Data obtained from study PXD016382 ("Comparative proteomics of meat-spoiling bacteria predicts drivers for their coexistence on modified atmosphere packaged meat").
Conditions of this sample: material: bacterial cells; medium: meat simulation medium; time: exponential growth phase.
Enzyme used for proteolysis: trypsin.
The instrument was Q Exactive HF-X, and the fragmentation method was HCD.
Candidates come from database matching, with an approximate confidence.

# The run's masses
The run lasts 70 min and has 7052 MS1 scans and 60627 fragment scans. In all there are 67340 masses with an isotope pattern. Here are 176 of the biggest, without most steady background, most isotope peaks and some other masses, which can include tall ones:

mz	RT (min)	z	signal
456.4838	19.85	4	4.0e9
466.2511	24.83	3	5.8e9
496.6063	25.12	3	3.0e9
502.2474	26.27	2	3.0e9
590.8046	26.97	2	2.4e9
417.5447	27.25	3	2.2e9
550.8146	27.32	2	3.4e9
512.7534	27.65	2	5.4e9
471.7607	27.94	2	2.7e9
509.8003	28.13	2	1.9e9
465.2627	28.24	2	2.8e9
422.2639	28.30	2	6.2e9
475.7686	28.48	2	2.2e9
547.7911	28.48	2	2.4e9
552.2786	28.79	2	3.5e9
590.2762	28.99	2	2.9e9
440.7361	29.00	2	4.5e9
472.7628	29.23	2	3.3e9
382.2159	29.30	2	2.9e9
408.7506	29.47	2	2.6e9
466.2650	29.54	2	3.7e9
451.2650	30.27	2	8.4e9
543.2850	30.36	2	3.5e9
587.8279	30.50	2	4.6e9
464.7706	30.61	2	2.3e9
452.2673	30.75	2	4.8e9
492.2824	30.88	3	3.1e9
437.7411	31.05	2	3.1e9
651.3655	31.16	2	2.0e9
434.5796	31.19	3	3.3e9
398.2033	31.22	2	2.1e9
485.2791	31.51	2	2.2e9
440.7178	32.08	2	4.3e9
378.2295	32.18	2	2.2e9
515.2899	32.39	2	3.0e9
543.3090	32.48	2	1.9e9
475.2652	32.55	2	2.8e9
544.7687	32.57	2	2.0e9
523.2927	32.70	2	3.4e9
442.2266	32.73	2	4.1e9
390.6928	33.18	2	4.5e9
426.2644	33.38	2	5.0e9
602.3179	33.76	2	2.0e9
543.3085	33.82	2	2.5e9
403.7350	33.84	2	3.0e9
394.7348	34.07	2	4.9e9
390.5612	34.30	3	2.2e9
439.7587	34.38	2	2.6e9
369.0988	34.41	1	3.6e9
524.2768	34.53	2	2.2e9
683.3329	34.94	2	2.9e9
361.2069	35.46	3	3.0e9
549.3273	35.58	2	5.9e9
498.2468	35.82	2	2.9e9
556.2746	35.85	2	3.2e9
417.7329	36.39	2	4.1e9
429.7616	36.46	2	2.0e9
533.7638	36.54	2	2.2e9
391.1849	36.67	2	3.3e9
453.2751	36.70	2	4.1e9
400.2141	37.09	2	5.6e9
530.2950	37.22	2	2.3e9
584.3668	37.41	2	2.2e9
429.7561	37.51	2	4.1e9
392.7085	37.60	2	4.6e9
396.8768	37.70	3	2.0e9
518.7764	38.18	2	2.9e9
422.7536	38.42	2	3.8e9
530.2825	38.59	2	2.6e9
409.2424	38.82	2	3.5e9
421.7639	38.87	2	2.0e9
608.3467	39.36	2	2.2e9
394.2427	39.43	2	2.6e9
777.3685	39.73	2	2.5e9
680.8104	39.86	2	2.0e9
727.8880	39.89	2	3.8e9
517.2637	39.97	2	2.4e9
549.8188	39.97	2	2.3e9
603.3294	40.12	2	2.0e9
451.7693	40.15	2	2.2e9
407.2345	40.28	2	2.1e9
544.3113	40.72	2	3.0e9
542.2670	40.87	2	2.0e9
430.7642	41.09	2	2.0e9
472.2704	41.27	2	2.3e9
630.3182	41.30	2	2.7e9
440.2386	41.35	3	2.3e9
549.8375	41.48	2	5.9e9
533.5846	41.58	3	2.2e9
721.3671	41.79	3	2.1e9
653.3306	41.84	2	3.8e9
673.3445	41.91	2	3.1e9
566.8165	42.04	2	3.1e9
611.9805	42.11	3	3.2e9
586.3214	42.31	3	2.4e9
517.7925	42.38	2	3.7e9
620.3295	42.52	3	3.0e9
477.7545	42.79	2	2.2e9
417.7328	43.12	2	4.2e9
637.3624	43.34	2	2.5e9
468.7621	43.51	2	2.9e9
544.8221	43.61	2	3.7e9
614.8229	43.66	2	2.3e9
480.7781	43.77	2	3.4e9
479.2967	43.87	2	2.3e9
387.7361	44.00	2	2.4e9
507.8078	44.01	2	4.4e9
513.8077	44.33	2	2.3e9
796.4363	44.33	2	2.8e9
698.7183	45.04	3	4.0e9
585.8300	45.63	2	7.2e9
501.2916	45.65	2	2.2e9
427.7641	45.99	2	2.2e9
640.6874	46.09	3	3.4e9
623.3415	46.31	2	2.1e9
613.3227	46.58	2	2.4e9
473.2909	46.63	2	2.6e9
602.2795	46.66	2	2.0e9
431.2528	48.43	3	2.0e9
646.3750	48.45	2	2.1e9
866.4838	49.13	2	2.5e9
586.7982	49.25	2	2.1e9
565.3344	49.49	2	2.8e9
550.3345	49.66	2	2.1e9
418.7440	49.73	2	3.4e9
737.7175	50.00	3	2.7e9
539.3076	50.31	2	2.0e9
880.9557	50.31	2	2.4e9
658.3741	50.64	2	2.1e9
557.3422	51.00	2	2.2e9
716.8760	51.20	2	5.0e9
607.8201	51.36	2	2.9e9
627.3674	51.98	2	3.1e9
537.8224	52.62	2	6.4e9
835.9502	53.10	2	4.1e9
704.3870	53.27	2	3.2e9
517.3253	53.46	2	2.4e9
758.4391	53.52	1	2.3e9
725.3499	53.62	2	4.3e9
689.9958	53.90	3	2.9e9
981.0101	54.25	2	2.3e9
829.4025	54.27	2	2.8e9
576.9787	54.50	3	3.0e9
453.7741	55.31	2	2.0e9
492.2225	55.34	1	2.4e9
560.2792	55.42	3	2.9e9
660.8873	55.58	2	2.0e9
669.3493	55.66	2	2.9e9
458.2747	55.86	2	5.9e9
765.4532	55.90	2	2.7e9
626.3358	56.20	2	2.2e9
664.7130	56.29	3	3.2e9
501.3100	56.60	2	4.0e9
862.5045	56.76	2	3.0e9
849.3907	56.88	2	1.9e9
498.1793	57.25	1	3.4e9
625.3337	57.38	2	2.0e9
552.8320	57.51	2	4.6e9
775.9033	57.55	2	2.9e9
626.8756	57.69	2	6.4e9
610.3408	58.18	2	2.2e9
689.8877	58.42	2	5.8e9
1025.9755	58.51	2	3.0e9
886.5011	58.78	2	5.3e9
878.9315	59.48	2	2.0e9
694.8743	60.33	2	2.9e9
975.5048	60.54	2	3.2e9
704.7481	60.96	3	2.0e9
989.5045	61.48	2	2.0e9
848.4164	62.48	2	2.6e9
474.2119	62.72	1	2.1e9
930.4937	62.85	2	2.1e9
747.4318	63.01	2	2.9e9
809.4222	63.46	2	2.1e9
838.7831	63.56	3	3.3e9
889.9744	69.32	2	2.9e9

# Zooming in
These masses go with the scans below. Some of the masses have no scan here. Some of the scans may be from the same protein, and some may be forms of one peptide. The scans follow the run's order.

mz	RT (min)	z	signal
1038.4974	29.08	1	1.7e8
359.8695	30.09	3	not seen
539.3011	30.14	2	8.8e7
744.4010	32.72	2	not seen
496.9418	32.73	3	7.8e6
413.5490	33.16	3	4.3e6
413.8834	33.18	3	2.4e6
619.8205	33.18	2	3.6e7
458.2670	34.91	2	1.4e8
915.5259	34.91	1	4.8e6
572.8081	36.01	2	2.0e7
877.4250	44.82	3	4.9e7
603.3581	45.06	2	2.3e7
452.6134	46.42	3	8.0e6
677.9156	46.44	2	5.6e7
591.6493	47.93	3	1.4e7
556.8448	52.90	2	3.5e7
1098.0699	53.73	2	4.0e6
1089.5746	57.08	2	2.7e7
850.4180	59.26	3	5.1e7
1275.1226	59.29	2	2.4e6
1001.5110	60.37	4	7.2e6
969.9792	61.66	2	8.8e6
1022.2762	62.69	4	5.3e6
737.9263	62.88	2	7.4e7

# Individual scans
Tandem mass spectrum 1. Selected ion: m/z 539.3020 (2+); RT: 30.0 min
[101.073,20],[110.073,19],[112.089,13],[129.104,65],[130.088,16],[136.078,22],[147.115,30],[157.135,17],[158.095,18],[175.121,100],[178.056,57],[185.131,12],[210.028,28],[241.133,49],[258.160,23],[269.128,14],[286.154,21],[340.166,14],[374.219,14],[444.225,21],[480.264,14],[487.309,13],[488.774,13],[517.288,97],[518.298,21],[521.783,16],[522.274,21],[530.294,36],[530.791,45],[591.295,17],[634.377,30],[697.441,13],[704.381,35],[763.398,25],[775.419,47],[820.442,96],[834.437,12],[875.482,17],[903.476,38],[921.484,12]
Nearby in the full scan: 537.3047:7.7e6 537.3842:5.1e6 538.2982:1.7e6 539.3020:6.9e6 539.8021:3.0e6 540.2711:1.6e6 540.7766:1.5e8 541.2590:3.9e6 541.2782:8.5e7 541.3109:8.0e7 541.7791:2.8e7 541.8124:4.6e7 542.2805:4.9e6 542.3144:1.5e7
Fragment annotation: 175.121 -> y1 +R, 374.219 -> y3 +AQ, 487.309 -> y4 +L, 634.377 -> y5 +F, 820.442 -> y7 +GE, 488.774 -> y8^2 +R, 258.160 -> b2 +TR, 444.225 -> b4 +GE, 591.295 -> b5 +F, 704.381 -> b6 +L, 775.419 -> b7 +A, 903.476 -> b8 +Q, 158.095 -> y1-17, 286.154 -> y2-17, 480.264 -> y8-17^2, 241.133 -> b2-17, 875.482 -> a8, 530.294 -> parent-18^2, 530.791 -> parent-17^2, 157.135 -> internal-LA-28, 185.131 -> internal-LA, 101.073 -> imm. Q, 112.089 -> imm. R-17
Best match: TRGEFLAQR (prob. 99%)
Source protein: Bifunctional protein PyrR (pyrR, A0AB35FWY9)

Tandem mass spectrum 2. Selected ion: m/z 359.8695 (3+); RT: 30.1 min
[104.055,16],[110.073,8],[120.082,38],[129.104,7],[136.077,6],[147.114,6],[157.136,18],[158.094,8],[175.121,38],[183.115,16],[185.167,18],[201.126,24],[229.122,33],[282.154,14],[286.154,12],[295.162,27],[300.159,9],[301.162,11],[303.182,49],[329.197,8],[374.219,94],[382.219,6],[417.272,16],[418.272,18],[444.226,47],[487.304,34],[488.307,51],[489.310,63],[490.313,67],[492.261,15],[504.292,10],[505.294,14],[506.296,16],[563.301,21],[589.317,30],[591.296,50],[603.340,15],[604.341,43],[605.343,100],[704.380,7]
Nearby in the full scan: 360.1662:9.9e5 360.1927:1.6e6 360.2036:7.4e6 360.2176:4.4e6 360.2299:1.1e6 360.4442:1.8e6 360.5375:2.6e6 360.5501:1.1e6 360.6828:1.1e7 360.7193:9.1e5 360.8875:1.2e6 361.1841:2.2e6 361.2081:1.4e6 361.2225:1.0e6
The same neutral mass as scan 1, at another charge and at about the same time. Recurring here: scan 1's b4, b5, b6, y1, y3 and y4.
Fragment annotation: 175.121 -> y1 +R, 303.182 -> y2 +Q, 374.219 -> y3 +A, 487.304 -> y4 +L, 158.094 -> b3^2 +TRG, 444.226 -> b4 +E, 591.296 -> b5 +F, 704.380 -> b6 +L, 286.154 -> y2-17, 563.301 -> a5, 120.082 -> imm. F
Best match: TRGEFLAQR (prob. 99%)
Source protein: Bifunctional protein PyrR (pyrR, A0AB35FWY9)

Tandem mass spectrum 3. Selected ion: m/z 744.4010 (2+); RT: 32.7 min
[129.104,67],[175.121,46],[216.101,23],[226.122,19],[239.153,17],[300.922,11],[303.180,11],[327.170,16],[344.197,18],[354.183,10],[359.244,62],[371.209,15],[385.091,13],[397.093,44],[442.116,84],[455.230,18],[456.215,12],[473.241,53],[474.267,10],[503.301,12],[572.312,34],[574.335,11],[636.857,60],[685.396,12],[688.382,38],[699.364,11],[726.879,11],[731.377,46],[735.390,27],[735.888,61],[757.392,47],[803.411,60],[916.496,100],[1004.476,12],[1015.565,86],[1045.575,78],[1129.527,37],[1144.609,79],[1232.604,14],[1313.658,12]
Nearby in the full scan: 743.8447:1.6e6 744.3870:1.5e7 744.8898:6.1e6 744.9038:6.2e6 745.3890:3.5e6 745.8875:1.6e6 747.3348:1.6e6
Fragment annotation: 175.121 -> y1 +R, 303.180 -> y2 +Q, 503.301 -> y4 +SL, 574.335 -> y5 +A, 688.382 -> y6 +N, 803.411 -> y7 +D, 916.496 -> y8 +L, 1015.565 -> y9 +V, 1144.609 -> y10 +E, 636.857 -> y11^2 +K, 216.101 -> b2 +TN, 344.197 -> b3 +K, 473.241 -> b4 +E, 572.312 -> b5 +V, 685.396 -> b6 +L, 327.170 -> b3-17, 455.230 -> b4-18, 456.215 -> b4-17, 735.888 -> parent-17^2
Best match: TNKEVLDNASLQR (prob. 99%)
Source protein: Bifunctional protein PyrR (pyrR, A0AB35FWY9)
Likely interfering peptide: VRDLSADQEDAIR/2 at m/z 744.38, with 359.244 -> y3, 371.209 -> b3, 731.377 -> y6, 757.392 -> b7, 1004.476 -> y9, 1129.527 -> b10, 1313.658 -> b12

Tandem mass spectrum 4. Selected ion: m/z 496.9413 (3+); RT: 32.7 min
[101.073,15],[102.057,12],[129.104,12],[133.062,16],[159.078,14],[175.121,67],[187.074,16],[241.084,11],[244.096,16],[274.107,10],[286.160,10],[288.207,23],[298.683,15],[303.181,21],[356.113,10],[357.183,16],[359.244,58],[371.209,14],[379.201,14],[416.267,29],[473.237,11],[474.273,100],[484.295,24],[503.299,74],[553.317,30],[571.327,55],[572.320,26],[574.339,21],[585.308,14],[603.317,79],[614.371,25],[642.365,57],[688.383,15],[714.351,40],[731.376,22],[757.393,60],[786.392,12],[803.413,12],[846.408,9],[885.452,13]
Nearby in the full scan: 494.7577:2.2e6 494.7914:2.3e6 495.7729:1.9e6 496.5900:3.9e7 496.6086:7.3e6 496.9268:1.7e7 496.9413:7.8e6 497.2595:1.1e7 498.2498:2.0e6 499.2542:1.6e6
Fragment annotation: 175.121 -> y1 +R, 303.181 -> y2 +Q, 416.267 -> y3 +L, 503.299 -> y4 +S, 574.339 -> y5 +A, 688.383 -> y6 +N, 803.413 -> y7 +D, 473.237 -> b4, 786.392 -> y7-17, 101.073 -> imm. Q, 102.057 -> imm. E
Best match: TNKEVLDNASLQR at M+1 (prob. 99%)
Source protein: Bifunctional protein PyrR (pyrR, A0AB35FWY9)

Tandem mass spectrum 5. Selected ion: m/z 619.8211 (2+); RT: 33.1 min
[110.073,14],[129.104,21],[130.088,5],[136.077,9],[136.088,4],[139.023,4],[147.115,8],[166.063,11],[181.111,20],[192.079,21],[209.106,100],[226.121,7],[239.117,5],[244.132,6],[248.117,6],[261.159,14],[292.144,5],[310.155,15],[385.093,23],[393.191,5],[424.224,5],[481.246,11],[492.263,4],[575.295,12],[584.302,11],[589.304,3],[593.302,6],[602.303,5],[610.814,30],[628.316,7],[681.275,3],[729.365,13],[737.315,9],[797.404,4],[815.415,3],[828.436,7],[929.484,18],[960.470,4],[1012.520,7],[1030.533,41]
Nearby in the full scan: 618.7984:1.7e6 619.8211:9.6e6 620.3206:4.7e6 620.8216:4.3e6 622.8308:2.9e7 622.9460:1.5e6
Fragment annotation: 147.115 -> y1 +K, 261.159 -> y2 +N, 424.224 -> y3 +Y, 481.246 -> y4 +G, 628.316 -> y5 +F, 729.365 -> y6 +T, 828.436 -> y7 +V, 929.484 -> y8 +T, 1030.533 -> y9 +T, 584.302 -> y10^2 +H, 209.106 -> b2 +AH, 310.155 -> b3 +T, 815.415 -> b8, 129.104 -> y1-18, 130.088 -> y1-17, 244.132 -> y2-17, 1012.520 -> y9-18, 575.295 -> y10-18^2, 292.144 -> b3-18, 393.191 -> b4-18, 492.263 -> b5-18, 797.404 -> b8-18, 960.470 -> b9-18, 181.111 -> a2, 610.814 -> parent-18^2, 239.117 -> internal-HT, 110.073 -> imm. H, 136.077 -> imm. Y
Best match: AHTTVTFGYNK (prob. 99%)
Source protein: NAD(P)H-hydrate epimerase (nnrE, A0AB35FW45)

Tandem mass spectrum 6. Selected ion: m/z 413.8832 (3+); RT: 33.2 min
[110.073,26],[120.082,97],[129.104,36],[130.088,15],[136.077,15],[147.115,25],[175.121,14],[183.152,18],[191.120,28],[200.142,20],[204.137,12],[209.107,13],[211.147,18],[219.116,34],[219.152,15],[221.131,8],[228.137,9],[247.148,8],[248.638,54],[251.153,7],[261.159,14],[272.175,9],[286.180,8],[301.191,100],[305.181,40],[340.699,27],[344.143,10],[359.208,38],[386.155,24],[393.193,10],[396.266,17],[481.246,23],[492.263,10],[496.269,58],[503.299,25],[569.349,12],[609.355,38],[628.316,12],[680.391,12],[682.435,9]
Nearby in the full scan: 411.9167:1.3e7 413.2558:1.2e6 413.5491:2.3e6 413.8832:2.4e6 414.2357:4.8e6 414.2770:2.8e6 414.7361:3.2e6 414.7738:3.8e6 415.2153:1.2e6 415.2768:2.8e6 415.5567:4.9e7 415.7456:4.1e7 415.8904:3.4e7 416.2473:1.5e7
Fragment annotation: 147.115 -> y1 +K, 261.159 -> y2 +N, 481.246 -> y4 +GY, 628.316 -> y5 +F, 209.107 -> b2 +AH, 129.104 -> y1-18, 130.088 -> y1-17, 393.193 -> b4-18, 492.263 -> b5-18, 110.073 -> imm. H, 120.082 -> imm. F, 136.077 -> imm. Y
Best match: AHTTVTFGYNK at M+1 (prob. 99%)
Source protein: NAD(P)H-hydrate epimerase (nnrE, A0AB35FW45)

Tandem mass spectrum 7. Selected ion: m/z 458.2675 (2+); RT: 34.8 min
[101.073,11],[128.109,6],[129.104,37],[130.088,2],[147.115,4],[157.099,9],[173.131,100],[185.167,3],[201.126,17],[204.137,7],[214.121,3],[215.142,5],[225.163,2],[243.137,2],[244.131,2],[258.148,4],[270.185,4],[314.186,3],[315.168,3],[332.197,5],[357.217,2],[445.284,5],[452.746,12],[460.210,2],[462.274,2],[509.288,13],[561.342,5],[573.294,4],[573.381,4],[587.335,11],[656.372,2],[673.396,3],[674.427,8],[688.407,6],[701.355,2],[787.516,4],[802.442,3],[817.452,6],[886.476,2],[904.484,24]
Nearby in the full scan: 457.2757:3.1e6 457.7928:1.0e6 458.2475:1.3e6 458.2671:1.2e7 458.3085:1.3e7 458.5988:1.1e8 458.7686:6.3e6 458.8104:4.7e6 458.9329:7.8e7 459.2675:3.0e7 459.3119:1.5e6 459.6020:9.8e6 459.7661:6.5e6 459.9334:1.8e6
Fragment annotation: 147.115 -> y1 +K, 673.396 -> y6, 802.442 -> y7 +E, 243.137 -> b2 +LE, 129.104 -> y1-18, 130.088 -> y1-17, 656.372 -> y6-17, 215.142 -> a2
Best match: LEQLEGVK (prob. 90%)
Source protein: Bifunctional protein PyrR (pyrR, A0AB35FWY9)

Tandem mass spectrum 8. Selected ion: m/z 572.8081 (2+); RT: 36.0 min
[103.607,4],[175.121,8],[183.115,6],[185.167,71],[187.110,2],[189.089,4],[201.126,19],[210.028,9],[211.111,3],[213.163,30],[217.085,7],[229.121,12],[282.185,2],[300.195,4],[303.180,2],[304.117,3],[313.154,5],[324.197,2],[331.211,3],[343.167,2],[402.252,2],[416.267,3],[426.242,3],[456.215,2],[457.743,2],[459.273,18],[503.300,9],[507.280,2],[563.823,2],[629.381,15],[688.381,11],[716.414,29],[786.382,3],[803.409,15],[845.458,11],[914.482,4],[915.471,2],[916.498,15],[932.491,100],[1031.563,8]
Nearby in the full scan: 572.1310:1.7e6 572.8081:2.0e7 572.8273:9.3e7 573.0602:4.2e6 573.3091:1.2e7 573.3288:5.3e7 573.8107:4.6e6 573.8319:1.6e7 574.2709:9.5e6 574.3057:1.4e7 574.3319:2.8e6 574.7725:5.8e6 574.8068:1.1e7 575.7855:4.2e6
Relative to scan 3, the neutral mass is about 343.19 Da lighter. Shared peaks include that scan's y1, y2, y4, y6, y7 and y8. Shifted by that mass: scan 3's b5 to 229.121 (b2 here).
Fragment annotation: 175.121 -> y1 +R, 303.180 -> y2 +Q, 416.267 -> y3 +L, 503.300 -> y4 +S, 688.381 -> y6 +NA, 803.409 -> y7 +D, 916.498 -> y8 +L, 229.121 -> b2 +EV, 786.382 -> y7-17, 211.111 -> b2-18, 324.197 -> b3-18, 201.126 -> a2, 343.167 -> internal-LDN
Best match: EVLDNASLQR (prob. 99%)
Source protein: Bifunctional protein PyrR (pyrR, A0AB35FWY9)
Likely interfering peptide: IVSESGIGAGVR/2 at m/z 572.83, with 213.163 -> b2, 300.195 -> b3, 331.211 -> y3, 402.252 -> y4, 459.273 -> y5, 629.381 -> y7, 716.414 -> y8, 845.458 -> y9, 932.491 -> y10, 1031.563 -> y11

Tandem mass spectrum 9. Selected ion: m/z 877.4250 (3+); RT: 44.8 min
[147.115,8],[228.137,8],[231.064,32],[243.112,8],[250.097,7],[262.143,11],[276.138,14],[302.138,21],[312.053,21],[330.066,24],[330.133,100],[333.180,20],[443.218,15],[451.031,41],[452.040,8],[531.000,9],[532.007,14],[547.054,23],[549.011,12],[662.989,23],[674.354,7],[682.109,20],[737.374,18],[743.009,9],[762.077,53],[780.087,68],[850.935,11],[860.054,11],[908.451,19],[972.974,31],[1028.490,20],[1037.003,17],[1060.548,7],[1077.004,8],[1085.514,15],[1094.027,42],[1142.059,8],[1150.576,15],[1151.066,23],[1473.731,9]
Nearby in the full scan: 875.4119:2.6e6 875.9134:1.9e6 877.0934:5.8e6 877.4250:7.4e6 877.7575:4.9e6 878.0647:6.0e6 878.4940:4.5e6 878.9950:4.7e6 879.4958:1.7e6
Fragment annotation: 147.115 -> y1 +K, 262.143 -> y2 +D, 333.180 -> y3 +A, 674.354 -> y6 +NNI, 1060.548 -> y9 +EEK, 1473.731 -> y13, 737.374 -> y13^2, 850.935 -> y15^2 +NL, 908.451 -> y16^2 +D, 972.974 -> y17^2 +E, 1037.003 -> y18^2 +Q, 1094.027 -> y19^2 +N, 1150.576 -> y20^2 +L, 231.064 -> b2 +DD, 330.133 -> b3 +V, 443.218 -> b4 +L, 1028.490 -> y18-17^2, 1085.514 -> y19-17^2, 1142.059 -> y20-17^2, 302.138 -> a3, 228.137 -> internal-LN, 243.112 -> internal-NQ
Best match: DDVLNQEDNLGLNEEEKNNIADK at M+1 (prob. 99%)
Source protein: Bifunctional protein PyrR (pyrR, A0AB35FWY9)

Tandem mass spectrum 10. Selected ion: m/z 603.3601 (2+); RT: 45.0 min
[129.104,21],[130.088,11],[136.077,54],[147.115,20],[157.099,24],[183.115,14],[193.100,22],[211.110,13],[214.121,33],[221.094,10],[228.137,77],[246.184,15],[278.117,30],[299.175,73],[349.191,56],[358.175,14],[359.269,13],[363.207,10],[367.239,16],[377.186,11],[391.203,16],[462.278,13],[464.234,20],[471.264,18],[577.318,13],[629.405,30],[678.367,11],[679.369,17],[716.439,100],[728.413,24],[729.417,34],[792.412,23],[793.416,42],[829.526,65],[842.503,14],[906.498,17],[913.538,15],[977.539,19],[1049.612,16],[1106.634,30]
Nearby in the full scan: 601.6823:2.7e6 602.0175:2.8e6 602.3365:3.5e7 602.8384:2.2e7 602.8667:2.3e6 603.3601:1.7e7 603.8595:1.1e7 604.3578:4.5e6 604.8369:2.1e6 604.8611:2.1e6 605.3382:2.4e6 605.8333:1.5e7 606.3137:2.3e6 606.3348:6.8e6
Fragment annotation: 147.115 -> y1 +K, 246.184 -> y2 +V, 359.269 -> y3 +I, 629.405 -> y6 +GNV, 716.439 -> y7 +S, 829.526 -> y8 +L, 1049.612 -> y10 +GY, 1106.634 -> y11 +G, 157.099 -> b2 +VG, 214.121 -> b3 +G, 377.186 -> b4 +Y, 130.088 -> y1-17, 129.104 -> a2, 349.191 -> a4, 193.100 -> internal-GY-28, 221.094 -> internal-GY, 278.117 -> internal-GGY, 358.175 -> internal-SGNV, 391.203 -> internal-GGYL, 136.077 -> imm. Y
Best match: VGGYLSGNVIVK (prob. 90%)
Source protein: NAD(P)H-hydrate epimerase (nnrE, A0AB35FW45)
Likely interfering peptide: LNALNTIAM(+15.99)AR/2 at m/z 602.34, with 228.137 -> b2, 299.175 -> b3, 464.234 -> y4, 577.318 -> y5, 678.367 -> y6, 792.412 -> y7

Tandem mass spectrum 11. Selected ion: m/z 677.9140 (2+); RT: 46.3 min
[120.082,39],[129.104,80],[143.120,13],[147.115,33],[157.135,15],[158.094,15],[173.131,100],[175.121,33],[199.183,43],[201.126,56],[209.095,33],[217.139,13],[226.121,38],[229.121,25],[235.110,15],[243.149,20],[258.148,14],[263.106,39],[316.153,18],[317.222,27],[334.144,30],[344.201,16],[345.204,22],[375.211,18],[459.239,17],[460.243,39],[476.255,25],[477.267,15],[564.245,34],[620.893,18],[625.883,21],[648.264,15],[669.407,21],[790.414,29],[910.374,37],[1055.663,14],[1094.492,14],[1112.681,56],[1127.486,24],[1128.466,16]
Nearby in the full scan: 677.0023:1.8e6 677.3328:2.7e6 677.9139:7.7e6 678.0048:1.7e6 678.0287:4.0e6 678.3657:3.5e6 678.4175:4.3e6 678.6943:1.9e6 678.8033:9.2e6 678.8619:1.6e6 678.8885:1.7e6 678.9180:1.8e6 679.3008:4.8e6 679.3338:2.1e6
Fragment annotation: 147.115 -> y1 +K, 317.222 -> y3 +GI, 1055.663 -> y10, 1112.681 -> y11 +G, 620.893 -> y12^2 +K, 243.149 -> b2 +NK, 129.104 -> y1-18, 226.121 -> b2-17, 669.407 -> parent-17^2
Best match: NKGGQDLILVGIK (prob. 90%)
Source protein: Bifunctional protein PyrR (pyrR, A0AB35FWY9)
Likely interfering peptide: FDAIDDSMSPMK/2 at m/z 678.80, with 263.106 -> b2, 334.144 -> b3, 375.211 -> y3, 910.374 -> y8, 1094.492 -> y10

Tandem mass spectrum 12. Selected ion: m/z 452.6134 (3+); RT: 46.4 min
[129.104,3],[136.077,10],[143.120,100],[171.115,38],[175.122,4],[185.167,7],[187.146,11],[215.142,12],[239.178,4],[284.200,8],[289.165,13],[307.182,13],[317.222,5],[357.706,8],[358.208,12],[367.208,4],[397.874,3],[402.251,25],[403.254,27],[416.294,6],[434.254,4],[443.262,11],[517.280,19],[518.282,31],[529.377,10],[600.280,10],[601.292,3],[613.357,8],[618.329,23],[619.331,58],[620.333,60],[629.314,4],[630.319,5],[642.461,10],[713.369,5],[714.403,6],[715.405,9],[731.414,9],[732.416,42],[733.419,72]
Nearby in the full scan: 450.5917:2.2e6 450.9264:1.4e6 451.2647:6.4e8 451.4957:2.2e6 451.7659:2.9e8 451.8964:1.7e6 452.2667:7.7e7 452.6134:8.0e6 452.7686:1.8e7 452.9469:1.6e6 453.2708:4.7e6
Fragment annotation: 317.222 -> y3 +GIK, 416.294 -> y4 +V, 529.377 -> y5 +L, 642.461 -> y6 +I, 600.280 -> b6, 713.369 -> b7 +L, 129.104 -> y1-18
Best match: NKGGQDLILVGIK at M+1 (prob. 85%)
Source protein: Bifunctional protein PyrR (pyrR, A0AB35FWY9)

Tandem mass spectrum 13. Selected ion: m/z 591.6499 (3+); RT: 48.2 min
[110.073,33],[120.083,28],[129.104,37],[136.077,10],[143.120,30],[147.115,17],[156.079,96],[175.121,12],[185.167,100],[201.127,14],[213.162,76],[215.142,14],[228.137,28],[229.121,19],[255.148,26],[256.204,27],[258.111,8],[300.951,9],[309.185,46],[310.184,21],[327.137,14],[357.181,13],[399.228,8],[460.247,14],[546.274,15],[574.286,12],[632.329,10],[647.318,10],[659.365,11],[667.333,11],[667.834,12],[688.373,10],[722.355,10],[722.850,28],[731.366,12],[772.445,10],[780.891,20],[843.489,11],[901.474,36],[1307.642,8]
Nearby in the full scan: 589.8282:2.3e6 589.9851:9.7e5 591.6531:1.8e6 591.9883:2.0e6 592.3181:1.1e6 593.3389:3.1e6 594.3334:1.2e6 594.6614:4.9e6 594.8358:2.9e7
Fragment annotation: 156.079 -> y1 +H, 255.148 -> y2 +V, 460.247 -> y8^2, 546.274 -> y10^2 +DG, 667.333 -> y12^2 +EI, 731.366 -> y13^2 +Q, 780.891 -> y14^2 +V, 213.162 -> b2 +VL, 901.474 -> y8-18, 722.355 -> y13-18^2, 722.850 -> y13-17^2, 185.167 -> a2, 201.127 -> internal-ID-28, 228.137 -> internal-VQ, 229.121 -> internal-ID, 258.111 -> internal-QE, 357.181 -> internal-VQE, 110.073 -> imm. H, 667.834 -> y12^2+i
Best match: VLVQEIDGHDAVEIVH (prob. 90%)
Source protein: Bifunctional protein PyrR (pyrR, A0AB35FWY9)

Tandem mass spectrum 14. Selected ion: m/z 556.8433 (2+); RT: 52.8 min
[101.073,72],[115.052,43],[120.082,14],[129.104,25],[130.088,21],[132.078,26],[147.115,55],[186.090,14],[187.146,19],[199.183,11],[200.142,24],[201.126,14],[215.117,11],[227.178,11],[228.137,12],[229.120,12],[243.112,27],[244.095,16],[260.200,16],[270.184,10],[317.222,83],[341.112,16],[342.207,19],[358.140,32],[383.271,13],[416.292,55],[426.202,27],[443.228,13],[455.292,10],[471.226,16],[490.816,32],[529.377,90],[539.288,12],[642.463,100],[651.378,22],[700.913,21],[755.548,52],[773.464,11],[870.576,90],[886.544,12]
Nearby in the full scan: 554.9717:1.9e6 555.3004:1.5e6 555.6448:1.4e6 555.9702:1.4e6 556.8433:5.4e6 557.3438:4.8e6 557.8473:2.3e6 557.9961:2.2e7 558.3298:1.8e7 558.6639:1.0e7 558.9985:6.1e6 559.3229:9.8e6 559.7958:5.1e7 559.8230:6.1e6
Fragment annotation: 147.115 -> y1 +K, 260.200 -> y2 +I, 317.222 -> y3 +G, 416.292 -> y4 +V, 529.377 -> y5 +L, 642.463 -> y6 +I, 755.548 -> y7 +L, 870.576 -> y8 +D, 115.052 -> b2 +GG, 243.112 -> b3 +Q, 358.140 -> b4 +D, 471.226 -> b5 +L, 129.104 -> y1-18, 130.088 -> y1-17, 490.816 -> y9-18^2, 341.112 -> b4-17, 215.117 -> a3, 443.228 -> a5, 186.090 -> internal-GQ, 199.183 -> internal-LI-28, 201.126 -> internal-DL-28, 227.178 -> internal-LI, 229.120 -> internal-DL, 244.095 -> internal-QD, 270.184 -> internal-LVG, 342.207 -> internal-DLI, 383.271 -> internal-ILVG, 455.292 -> internal-DLIL, 101.073 -> imm. Q
Best match: GGQDLILVGIK (prob. 99%)
Source protein: Bifunctional protein PyrR (pyrR, A0AB35FWY9)

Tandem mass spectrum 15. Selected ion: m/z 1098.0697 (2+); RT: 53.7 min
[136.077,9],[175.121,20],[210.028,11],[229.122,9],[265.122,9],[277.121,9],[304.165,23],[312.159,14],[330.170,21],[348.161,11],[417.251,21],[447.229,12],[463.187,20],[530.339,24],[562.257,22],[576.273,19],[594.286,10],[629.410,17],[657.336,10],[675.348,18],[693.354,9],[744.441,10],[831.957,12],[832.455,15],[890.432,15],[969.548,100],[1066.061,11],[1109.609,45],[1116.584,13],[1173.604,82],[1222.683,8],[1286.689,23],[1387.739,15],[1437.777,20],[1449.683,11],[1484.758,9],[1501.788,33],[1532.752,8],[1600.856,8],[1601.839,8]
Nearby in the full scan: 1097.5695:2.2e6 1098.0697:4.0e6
Fragment annotation: 175.121 -> y1 +R, 304.165 -> y2 +E, 417.251 -> y3 +I, 530.339 -> y4 +L, 629.410 -> y5 +V, 744.441 -> y6 +D, 969.548 -> y8 +PQ, 1116.584 -> y9 +M(+15.99), 1173.604 -> y10 +G, 1286.689 -> y11 +I, 1387.739 -> y12 +T, 1501.788 -> y13 +N, 1600.856 -> y14 +V, 229.122 -> b2 +ID, 330.170 -> b3 +T, 594.286 -> b5 +YT, 693.354 -> b6 +V, 1109.609 -> y10-64, 1484.758 -> y13-17, 312.159 -> b3-18, 576.273 -> b5-18, 675.348 -> b6-18, 890.432 -> b8-18, 265.122 -> internal-TY, 136.077 -> imm. Y
Best match: IDTYTVNTIGM(+15.99)PQDVLIER at M+1 (prob. 99%)
Source protein: NAD(P)H-hydrate epimerase (nnrE, A0AB35FW45)

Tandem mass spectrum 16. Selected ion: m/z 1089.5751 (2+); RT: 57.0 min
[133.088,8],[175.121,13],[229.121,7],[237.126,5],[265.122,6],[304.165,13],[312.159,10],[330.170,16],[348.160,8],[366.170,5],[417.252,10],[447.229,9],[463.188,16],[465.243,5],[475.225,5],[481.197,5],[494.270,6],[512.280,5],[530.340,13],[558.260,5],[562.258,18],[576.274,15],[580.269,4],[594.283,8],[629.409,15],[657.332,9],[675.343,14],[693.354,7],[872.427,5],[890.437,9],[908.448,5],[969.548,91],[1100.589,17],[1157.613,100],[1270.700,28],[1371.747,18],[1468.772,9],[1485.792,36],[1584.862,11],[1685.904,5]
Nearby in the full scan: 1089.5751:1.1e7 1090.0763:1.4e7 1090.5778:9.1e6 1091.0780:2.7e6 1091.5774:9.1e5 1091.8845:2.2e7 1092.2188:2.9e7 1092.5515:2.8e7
Fragment annotation: 175.121 -> y1 +R, 304.165 -> y2 +E, 417.252 -> y3 +I, 530.340 -> y4 +L, 629.409 -> y5 +V, 969.548 -> y8 +PQD, 1100.589 -> y9 +M, 1157.613 -> y10 +G, 1270.700 -> y11 +I, 1371.747 -> y12 +T, 1485.792 -> y13 +N, 1584.862 -> y14 +V, 1685.904 -> y15 +T, 229.121 -> b2 +ID, 330.170 -> b3 +T, 594.283 -> b5 +YT, 693.354 -> b6 +V, 908.448 -> b8 +NT, 1468.772 -> y13-17, 312.159 -> b3-18, 475.225 -> b4-18, 576.274 -> b5-18, 675.343 -> b6-18, 890.437 -> b8-18, 237.126 -> internal-TY-28, 265.122 -> internal-TY, 348.160 -> internal-TYT-18, 366.170 -> internal-TYT, 465.243 -> internal-TYTV, 481.197 -> internal-DTYT
Best match: IDTYTVNTIGMPQDVLIER (prob. 99%)
Source protein: NAD(P)H-hydrate epimerase (nnrE, A0AB35FW45)

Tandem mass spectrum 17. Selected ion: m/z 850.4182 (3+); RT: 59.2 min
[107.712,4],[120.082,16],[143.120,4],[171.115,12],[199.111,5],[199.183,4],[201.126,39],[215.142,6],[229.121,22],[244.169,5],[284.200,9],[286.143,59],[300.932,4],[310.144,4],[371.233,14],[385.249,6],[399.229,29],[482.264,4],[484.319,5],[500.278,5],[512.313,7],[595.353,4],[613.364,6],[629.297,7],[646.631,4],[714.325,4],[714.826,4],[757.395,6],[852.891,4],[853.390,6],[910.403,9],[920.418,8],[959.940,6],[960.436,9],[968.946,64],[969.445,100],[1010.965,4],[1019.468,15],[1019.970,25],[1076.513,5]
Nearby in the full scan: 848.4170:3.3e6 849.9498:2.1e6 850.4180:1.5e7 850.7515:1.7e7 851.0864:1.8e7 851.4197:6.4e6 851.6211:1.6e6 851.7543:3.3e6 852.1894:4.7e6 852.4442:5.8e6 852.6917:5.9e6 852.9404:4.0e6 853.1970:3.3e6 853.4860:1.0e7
Fragment annotation: 629.297 -> y6, 757.395 -> y7 +K, 920.418 -> y17^2, 968.946 -> y18^2 +P, 1019.468 -> y19^2 +T, 229.121 -> b2 +DI, 286.143 -> b3 +G, 399.229 -> b4 +L, 512.313 -> b5 +L, 613.364 -> b6 +T, 959.940 -> y18-18^2, 960.436 -> y18-17^2, 595.353 -> b6-18, 201.126 -> a2, 371.233 -> a4, 484.319 -> a5, 143.120 -> internal-IG-28, 171.115 -> internal-IG, 199.111 -> internal-TP, 215.142 -> internal-LT, 284.200 -> internal-IGL, 310.144 -> internal-PPD, 385.249 -> internal-GLLT, 120.082 -> imm. F, 969.445 -> y18^2+i, 1019.970 -> y19^2+i
Best match: DIGLLTPPDFSFSDTADKHSATDV (prob. 90%)
Source protein: NAD(P)H-hydrate epimerase (nnrE, A0AB35FW45)

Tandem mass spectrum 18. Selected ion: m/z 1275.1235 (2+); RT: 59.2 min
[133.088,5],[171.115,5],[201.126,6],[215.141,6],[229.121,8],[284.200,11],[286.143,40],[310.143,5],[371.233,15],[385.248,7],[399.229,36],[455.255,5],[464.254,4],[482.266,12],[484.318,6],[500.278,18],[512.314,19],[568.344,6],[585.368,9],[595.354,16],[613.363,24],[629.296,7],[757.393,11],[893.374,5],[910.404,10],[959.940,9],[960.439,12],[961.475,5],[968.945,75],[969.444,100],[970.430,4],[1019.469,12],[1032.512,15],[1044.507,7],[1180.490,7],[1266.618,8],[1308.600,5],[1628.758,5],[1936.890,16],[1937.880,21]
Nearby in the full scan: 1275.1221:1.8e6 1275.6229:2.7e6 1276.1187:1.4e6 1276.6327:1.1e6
The same neutral mass as scan 17, at another charge and at about the same time. Shared peaks include scan 17's b3, b4, b5, b6, y6, y7, y18^2 and y19^2.
Fragment annotation: 629.296 -> y6, 757.393 -> y7 +K, 1044.507 -> y10 +TAD, 1936.890 -> y18, 968.945 -> y18^2, 1019.469 -> y19^2 +T, 229.121 -> b2 +DI, 286.143 -> b3 +G, 399.229 -> b4 +L, 512.314 -> b5 +L, 613.363 -> b6 +T, 959.940 -> y18-18^2, 960.439 -> y18-17^2, 595.354 -> b6-18, 201.126 -> a2, 371.233 -> a4, 484.318 -> a5, 585.368 -> a6, 1266.618 -> parent-17^2, 171.115 -> internal-IG, 215.141 -> internal-LT, 284.200 -> internal-IGL, 310.143 -> internal-PPD, 385.248 -> internal-GLLT, 969.444 -> y18^2+i, 1937.880 -> y18+i
Best match: DIGLLTPPDFSFSDTADKHSATDV (prob. 90%)
Source protein: NAD(P)H-hydrate epimerase (nnrE, A0AB35FW45)

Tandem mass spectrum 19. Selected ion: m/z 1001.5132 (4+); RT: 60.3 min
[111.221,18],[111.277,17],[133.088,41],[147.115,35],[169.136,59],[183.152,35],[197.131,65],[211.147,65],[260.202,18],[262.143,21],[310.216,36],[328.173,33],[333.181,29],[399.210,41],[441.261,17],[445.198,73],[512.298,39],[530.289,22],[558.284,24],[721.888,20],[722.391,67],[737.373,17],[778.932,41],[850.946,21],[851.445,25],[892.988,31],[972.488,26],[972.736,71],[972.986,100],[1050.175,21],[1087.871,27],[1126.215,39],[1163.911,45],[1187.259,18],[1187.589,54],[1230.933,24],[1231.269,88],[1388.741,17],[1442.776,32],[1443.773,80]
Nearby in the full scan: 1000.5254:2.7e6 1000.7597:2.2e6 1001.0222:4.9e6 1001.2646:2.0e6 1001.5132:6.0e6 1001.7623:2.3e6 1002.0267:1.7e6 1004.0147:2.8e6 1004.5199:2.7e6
Fragment annotation: 147.115 -> y1 +K, 262.143 -> y2 +D, 333.181 -> y3 +A, 737.373 -> y13^2, 1187.259 -> y31^3, 1230.933 -> y32^3 +M, 972.488 -> y34^4 +PV, 211.147 -> b2 +IP, 310.216 -> b3 +V, 441.261 -> b4 +M, 512.298 -> b5 +A, 850.946 -> b15^2, 183.152 -> a2, 328.173 -> internal-PVM, 399.210 -> internal-PVMA, 851.445 -> b15^2+i, 972.736 -> y34^4+i, 972.986 -> y34^4+2i, 1187.589 -> y31^3+i, 1231.269 -> y32^3+i
Best match: IPVMAIDITNFRDDVLNQEDNLGLNEEEKNNIADK at M+3 (prob. 70%) / IPVMAIDITN(+0.98)FRDDVLNQEDNLGLNEEEKNNIADK at M+2 (prob. 15%)
Source protein: Bifunctional protein PyrR (pyrR, A0AB35FWY9)

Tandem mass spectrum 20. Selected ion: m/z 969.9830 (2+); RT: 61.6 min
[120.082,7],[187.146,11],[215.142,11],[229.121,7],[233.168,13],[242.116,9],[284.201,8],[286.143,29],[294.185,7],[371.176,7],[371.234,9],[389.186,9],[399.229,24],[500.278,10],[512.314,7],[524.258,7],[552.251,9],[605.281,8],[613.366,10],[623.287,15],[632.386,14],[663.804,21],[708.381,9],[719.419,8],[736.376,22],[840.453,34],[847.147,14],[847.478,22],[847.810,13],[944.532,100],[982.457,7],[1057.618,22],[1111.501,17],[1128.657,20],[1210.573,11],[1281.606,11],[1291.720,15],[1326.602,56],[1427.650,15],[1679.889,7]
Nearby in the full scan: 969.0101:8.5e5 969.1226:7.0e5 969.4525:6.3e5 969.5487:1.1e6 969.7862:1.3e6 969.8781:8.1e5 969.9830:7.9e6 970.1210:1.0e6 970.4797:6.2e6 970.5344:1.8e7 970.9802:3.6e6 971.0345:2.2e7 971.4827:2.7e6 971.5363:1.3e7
Against scan 18, this peptide measures about 610.28 Da lighter. Shared peaks include scan 18's b2, b3, b4, b5 and b6. Moved by the same mass, divided by the ion's charge: that scan's y18 to 1326.602 (y12 here), y18^2 to 663.804 (y12^2 here).
Fragment annotation: 1326.602 -> y12, 663.804 -> y12^2, 1427.650 -> y13 +T, 229.121 -> b2 +DI, 286.143 -> b3 +G, 399.229 -> b4 +L, 512.314 -> b5 +L, 613.366 -> b6 +T, 371.234 -> a4, 284.201 -> internal-IGL, 120.082 -> imm. F
Best match: DIGLLTPPDFSFSDTADK (prob. 90%)
Source protein: NAD(P)H-hydrate epimerase (nnrE, A0AB35FW45)
Likely interfering peptide: IFPGSFYALPQSPQLFK/2 at m/z 970.53, with 294.185 -> y2, 632.386 -> y5, 719.419 -> y6, 847.478 -> y7, 944.532 -> y8, 1057.618 -> y9, 1128.657 -> y10, 1291.720 -> y11, 1679.889 -> y15

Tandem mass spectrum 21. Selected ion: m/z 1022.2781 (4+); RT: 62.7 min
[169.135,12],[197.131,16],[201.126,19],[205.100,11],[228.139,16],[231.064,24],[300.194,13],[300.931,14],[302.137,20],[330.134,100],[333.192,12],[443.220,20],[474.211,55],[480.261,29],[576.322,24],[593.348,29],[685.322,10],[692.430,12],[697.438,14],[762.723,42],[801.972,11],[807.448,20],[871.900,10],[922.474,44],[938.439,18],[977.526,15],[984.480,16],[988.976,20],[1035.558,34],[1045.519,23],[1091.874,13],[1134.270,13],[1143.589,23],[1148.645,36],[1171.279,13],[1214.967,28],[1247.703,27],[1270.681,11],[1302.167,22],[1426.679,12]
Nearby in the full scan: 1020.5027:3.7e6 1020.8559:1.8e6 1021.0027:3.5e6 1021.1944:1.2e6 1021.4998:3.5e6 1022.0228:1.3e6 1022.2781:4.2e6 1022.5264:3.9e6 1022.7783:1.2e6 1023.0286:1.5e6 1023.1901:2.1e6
Fragment annotation: 333.192 -> y3 +TGR, 480.261 -> y4 +F, 593.348 -> y5 +L, 807.448 -> y7 +DV, 922.474 -> y8 +D, 1035.558 -> y9 +I, 1148.645 -> y10 +L, 1247.703 -> y11 +V, 801.972 -> y14^2 +KNI, 1214.967 -> y32^3, 231.064 -> b2 +DD, 330.134 -> b3 +V, 443.220 -> b4 +L, 685.322 -> b6 +NQ, 576.322 -> y5-17, 302.137 -> a3, 228.139 -> internal-LN
Best match: DDVLNQEDNLGLNEEEKNNIADKNIVLIDDVLFTGR at M+1 (prob. 75%)
Source protein: Bifunctional protein PyrR (pyrR, A0AB35FWY9), if the peptide is right

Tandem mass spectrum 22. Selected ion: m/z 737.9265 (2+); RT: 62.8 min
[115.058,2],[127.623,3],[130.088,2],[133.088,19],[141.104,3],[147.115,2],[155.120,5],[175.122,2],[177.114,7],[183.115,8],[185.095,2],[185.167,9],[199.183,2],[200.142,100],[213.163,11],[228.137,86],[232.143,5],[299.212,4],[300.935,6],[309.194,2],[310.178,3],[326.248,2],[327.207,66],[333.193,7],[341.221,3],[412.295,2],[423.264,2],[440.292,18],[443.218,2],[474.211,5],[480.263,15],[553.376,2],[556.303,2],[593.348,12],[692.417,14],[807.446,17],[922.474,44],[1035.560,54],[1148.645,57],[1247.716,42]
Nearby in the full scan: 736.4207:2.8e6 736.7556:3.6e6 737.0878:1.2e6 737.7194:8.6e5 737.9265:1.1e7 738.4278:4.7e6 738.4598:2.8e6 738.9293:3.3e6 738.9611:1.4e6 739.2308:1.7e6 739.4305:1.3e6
Fragment annotation: 175.122 -> y1 +R, 232.143 -> y2 +G, 333.193 -> y3 +T, 480.263 -> y4 +F, 593.348 -> y5 +L, 692.417 -> y6 +V, 807.446 -> y7 +D, 922.474 -> y8 +D, 1035.560 -> y9 +I, 1148.645 -> y10 +L, 1247.716 -> y11 +V, 228.137 -> b2 +NI, 327.207 -> b3 +V, 440.292 -> b4 +L, 553.376 -> b5 +I, 309.194 -> b3-18, 310.178 -> b3-17, 423.264 -> b4-17, 200.142 -> a2, 299.212 -> a3, 412.295 -> a4, 185.167 -> internal-IV-28, 213.163 -> internal-IV, 326.248 -> internal-IVL, 443.218 -> internal-IDDV
Best match: NIVLIDDVLFTGR (prob. 99%)
Source protein: Bifunctional protein PyrR (pyrR, A0AB35FWY9)

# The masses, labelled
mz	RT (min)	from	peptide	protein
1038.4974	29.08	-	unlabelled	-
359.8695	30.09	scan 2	TRGEFLAQR	pyrR
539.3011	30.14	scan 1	TRGEFLAQR	pyrR
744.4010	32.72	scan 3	TNKEVLDNASLQR	pyrR
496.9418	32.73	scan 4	TNKEVLDNASLQR at M+1	pyrR
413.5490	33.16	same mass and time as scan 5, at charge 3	AHTTVTFGYNK	nnrE
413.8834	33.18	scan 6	AHTTVTFGYNK at M+1	nnrE
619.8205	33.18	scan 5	AHTTVTFGYNK	nnrE
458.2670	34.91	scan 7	LEQLEGVK	pyrR
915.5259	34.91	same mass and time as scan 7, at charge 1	LEQLEGVK	pyrR
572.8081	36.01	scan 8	EVLDNASLQR	pyrR
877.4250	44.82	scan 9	DDVLNQEDNLGLNEEEKNNIADK at M+1	pyrR
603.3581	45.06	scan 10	VGGYLSGNVIVK	nnrE
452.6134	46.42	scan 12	NKGGQDLILVGIK at M+1	pyrR
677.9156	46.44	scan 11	NKGGQDLILVGIK	pyrR
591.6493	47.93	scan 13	VLVQEIDGHDAVEIVH	pyrR
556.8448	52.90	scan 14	GGQDLILVGIK	pyrR
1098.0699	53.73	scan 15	IDTYTVNTIGM(+15.99)PQDVLIER at M+1	nnrE
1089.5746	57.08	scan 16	IDTYTVNTIGMPQDVLIER	nnrE
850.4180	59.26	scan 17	DIGLLTPPDFSFSDTADKHSATDV	nnrE
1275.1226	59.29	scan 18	DIGLLTPPDFSFSDTADKHSATDV	nnrE
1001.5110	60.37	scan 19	IPVMAIDITNFRDDVLNQEDNLGLNEEEKNNIADK at M+3 (uncertain)	pyrR
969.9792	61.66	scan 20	DIGLLTPPDFSFSDTADK	nnrE
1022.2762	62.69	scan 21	DDVLNQEDNLGLNEEEKNNIADKNIVLIDDVLFTGR at M+1 (uncertain)	pyrR, if the peptide is right
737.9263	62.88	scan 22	NIVLIDDVLFTGR	pyrR

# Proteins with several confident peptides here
- Scans 1, 2, 3, 4, 7, 8, 9, 11, 12, 13, 14, 19 and 22: 10 peptides of Bifunctional protein PyrR (pyrR, A0AB35FWY9). These scans cover residues 2-14, 27-48, 53-108 and 160-175 of its 175 residues. Scan 21 may belong here too.
- Scans 5, 6, 10, 15, 16, 17, 18 and 20: 5 peptides of NAD(P)H-hydrate epimerase (nnrE, A0AB35FW45). These scans cover residues 12-30, 171-181 and 188-223 of its 223 residues.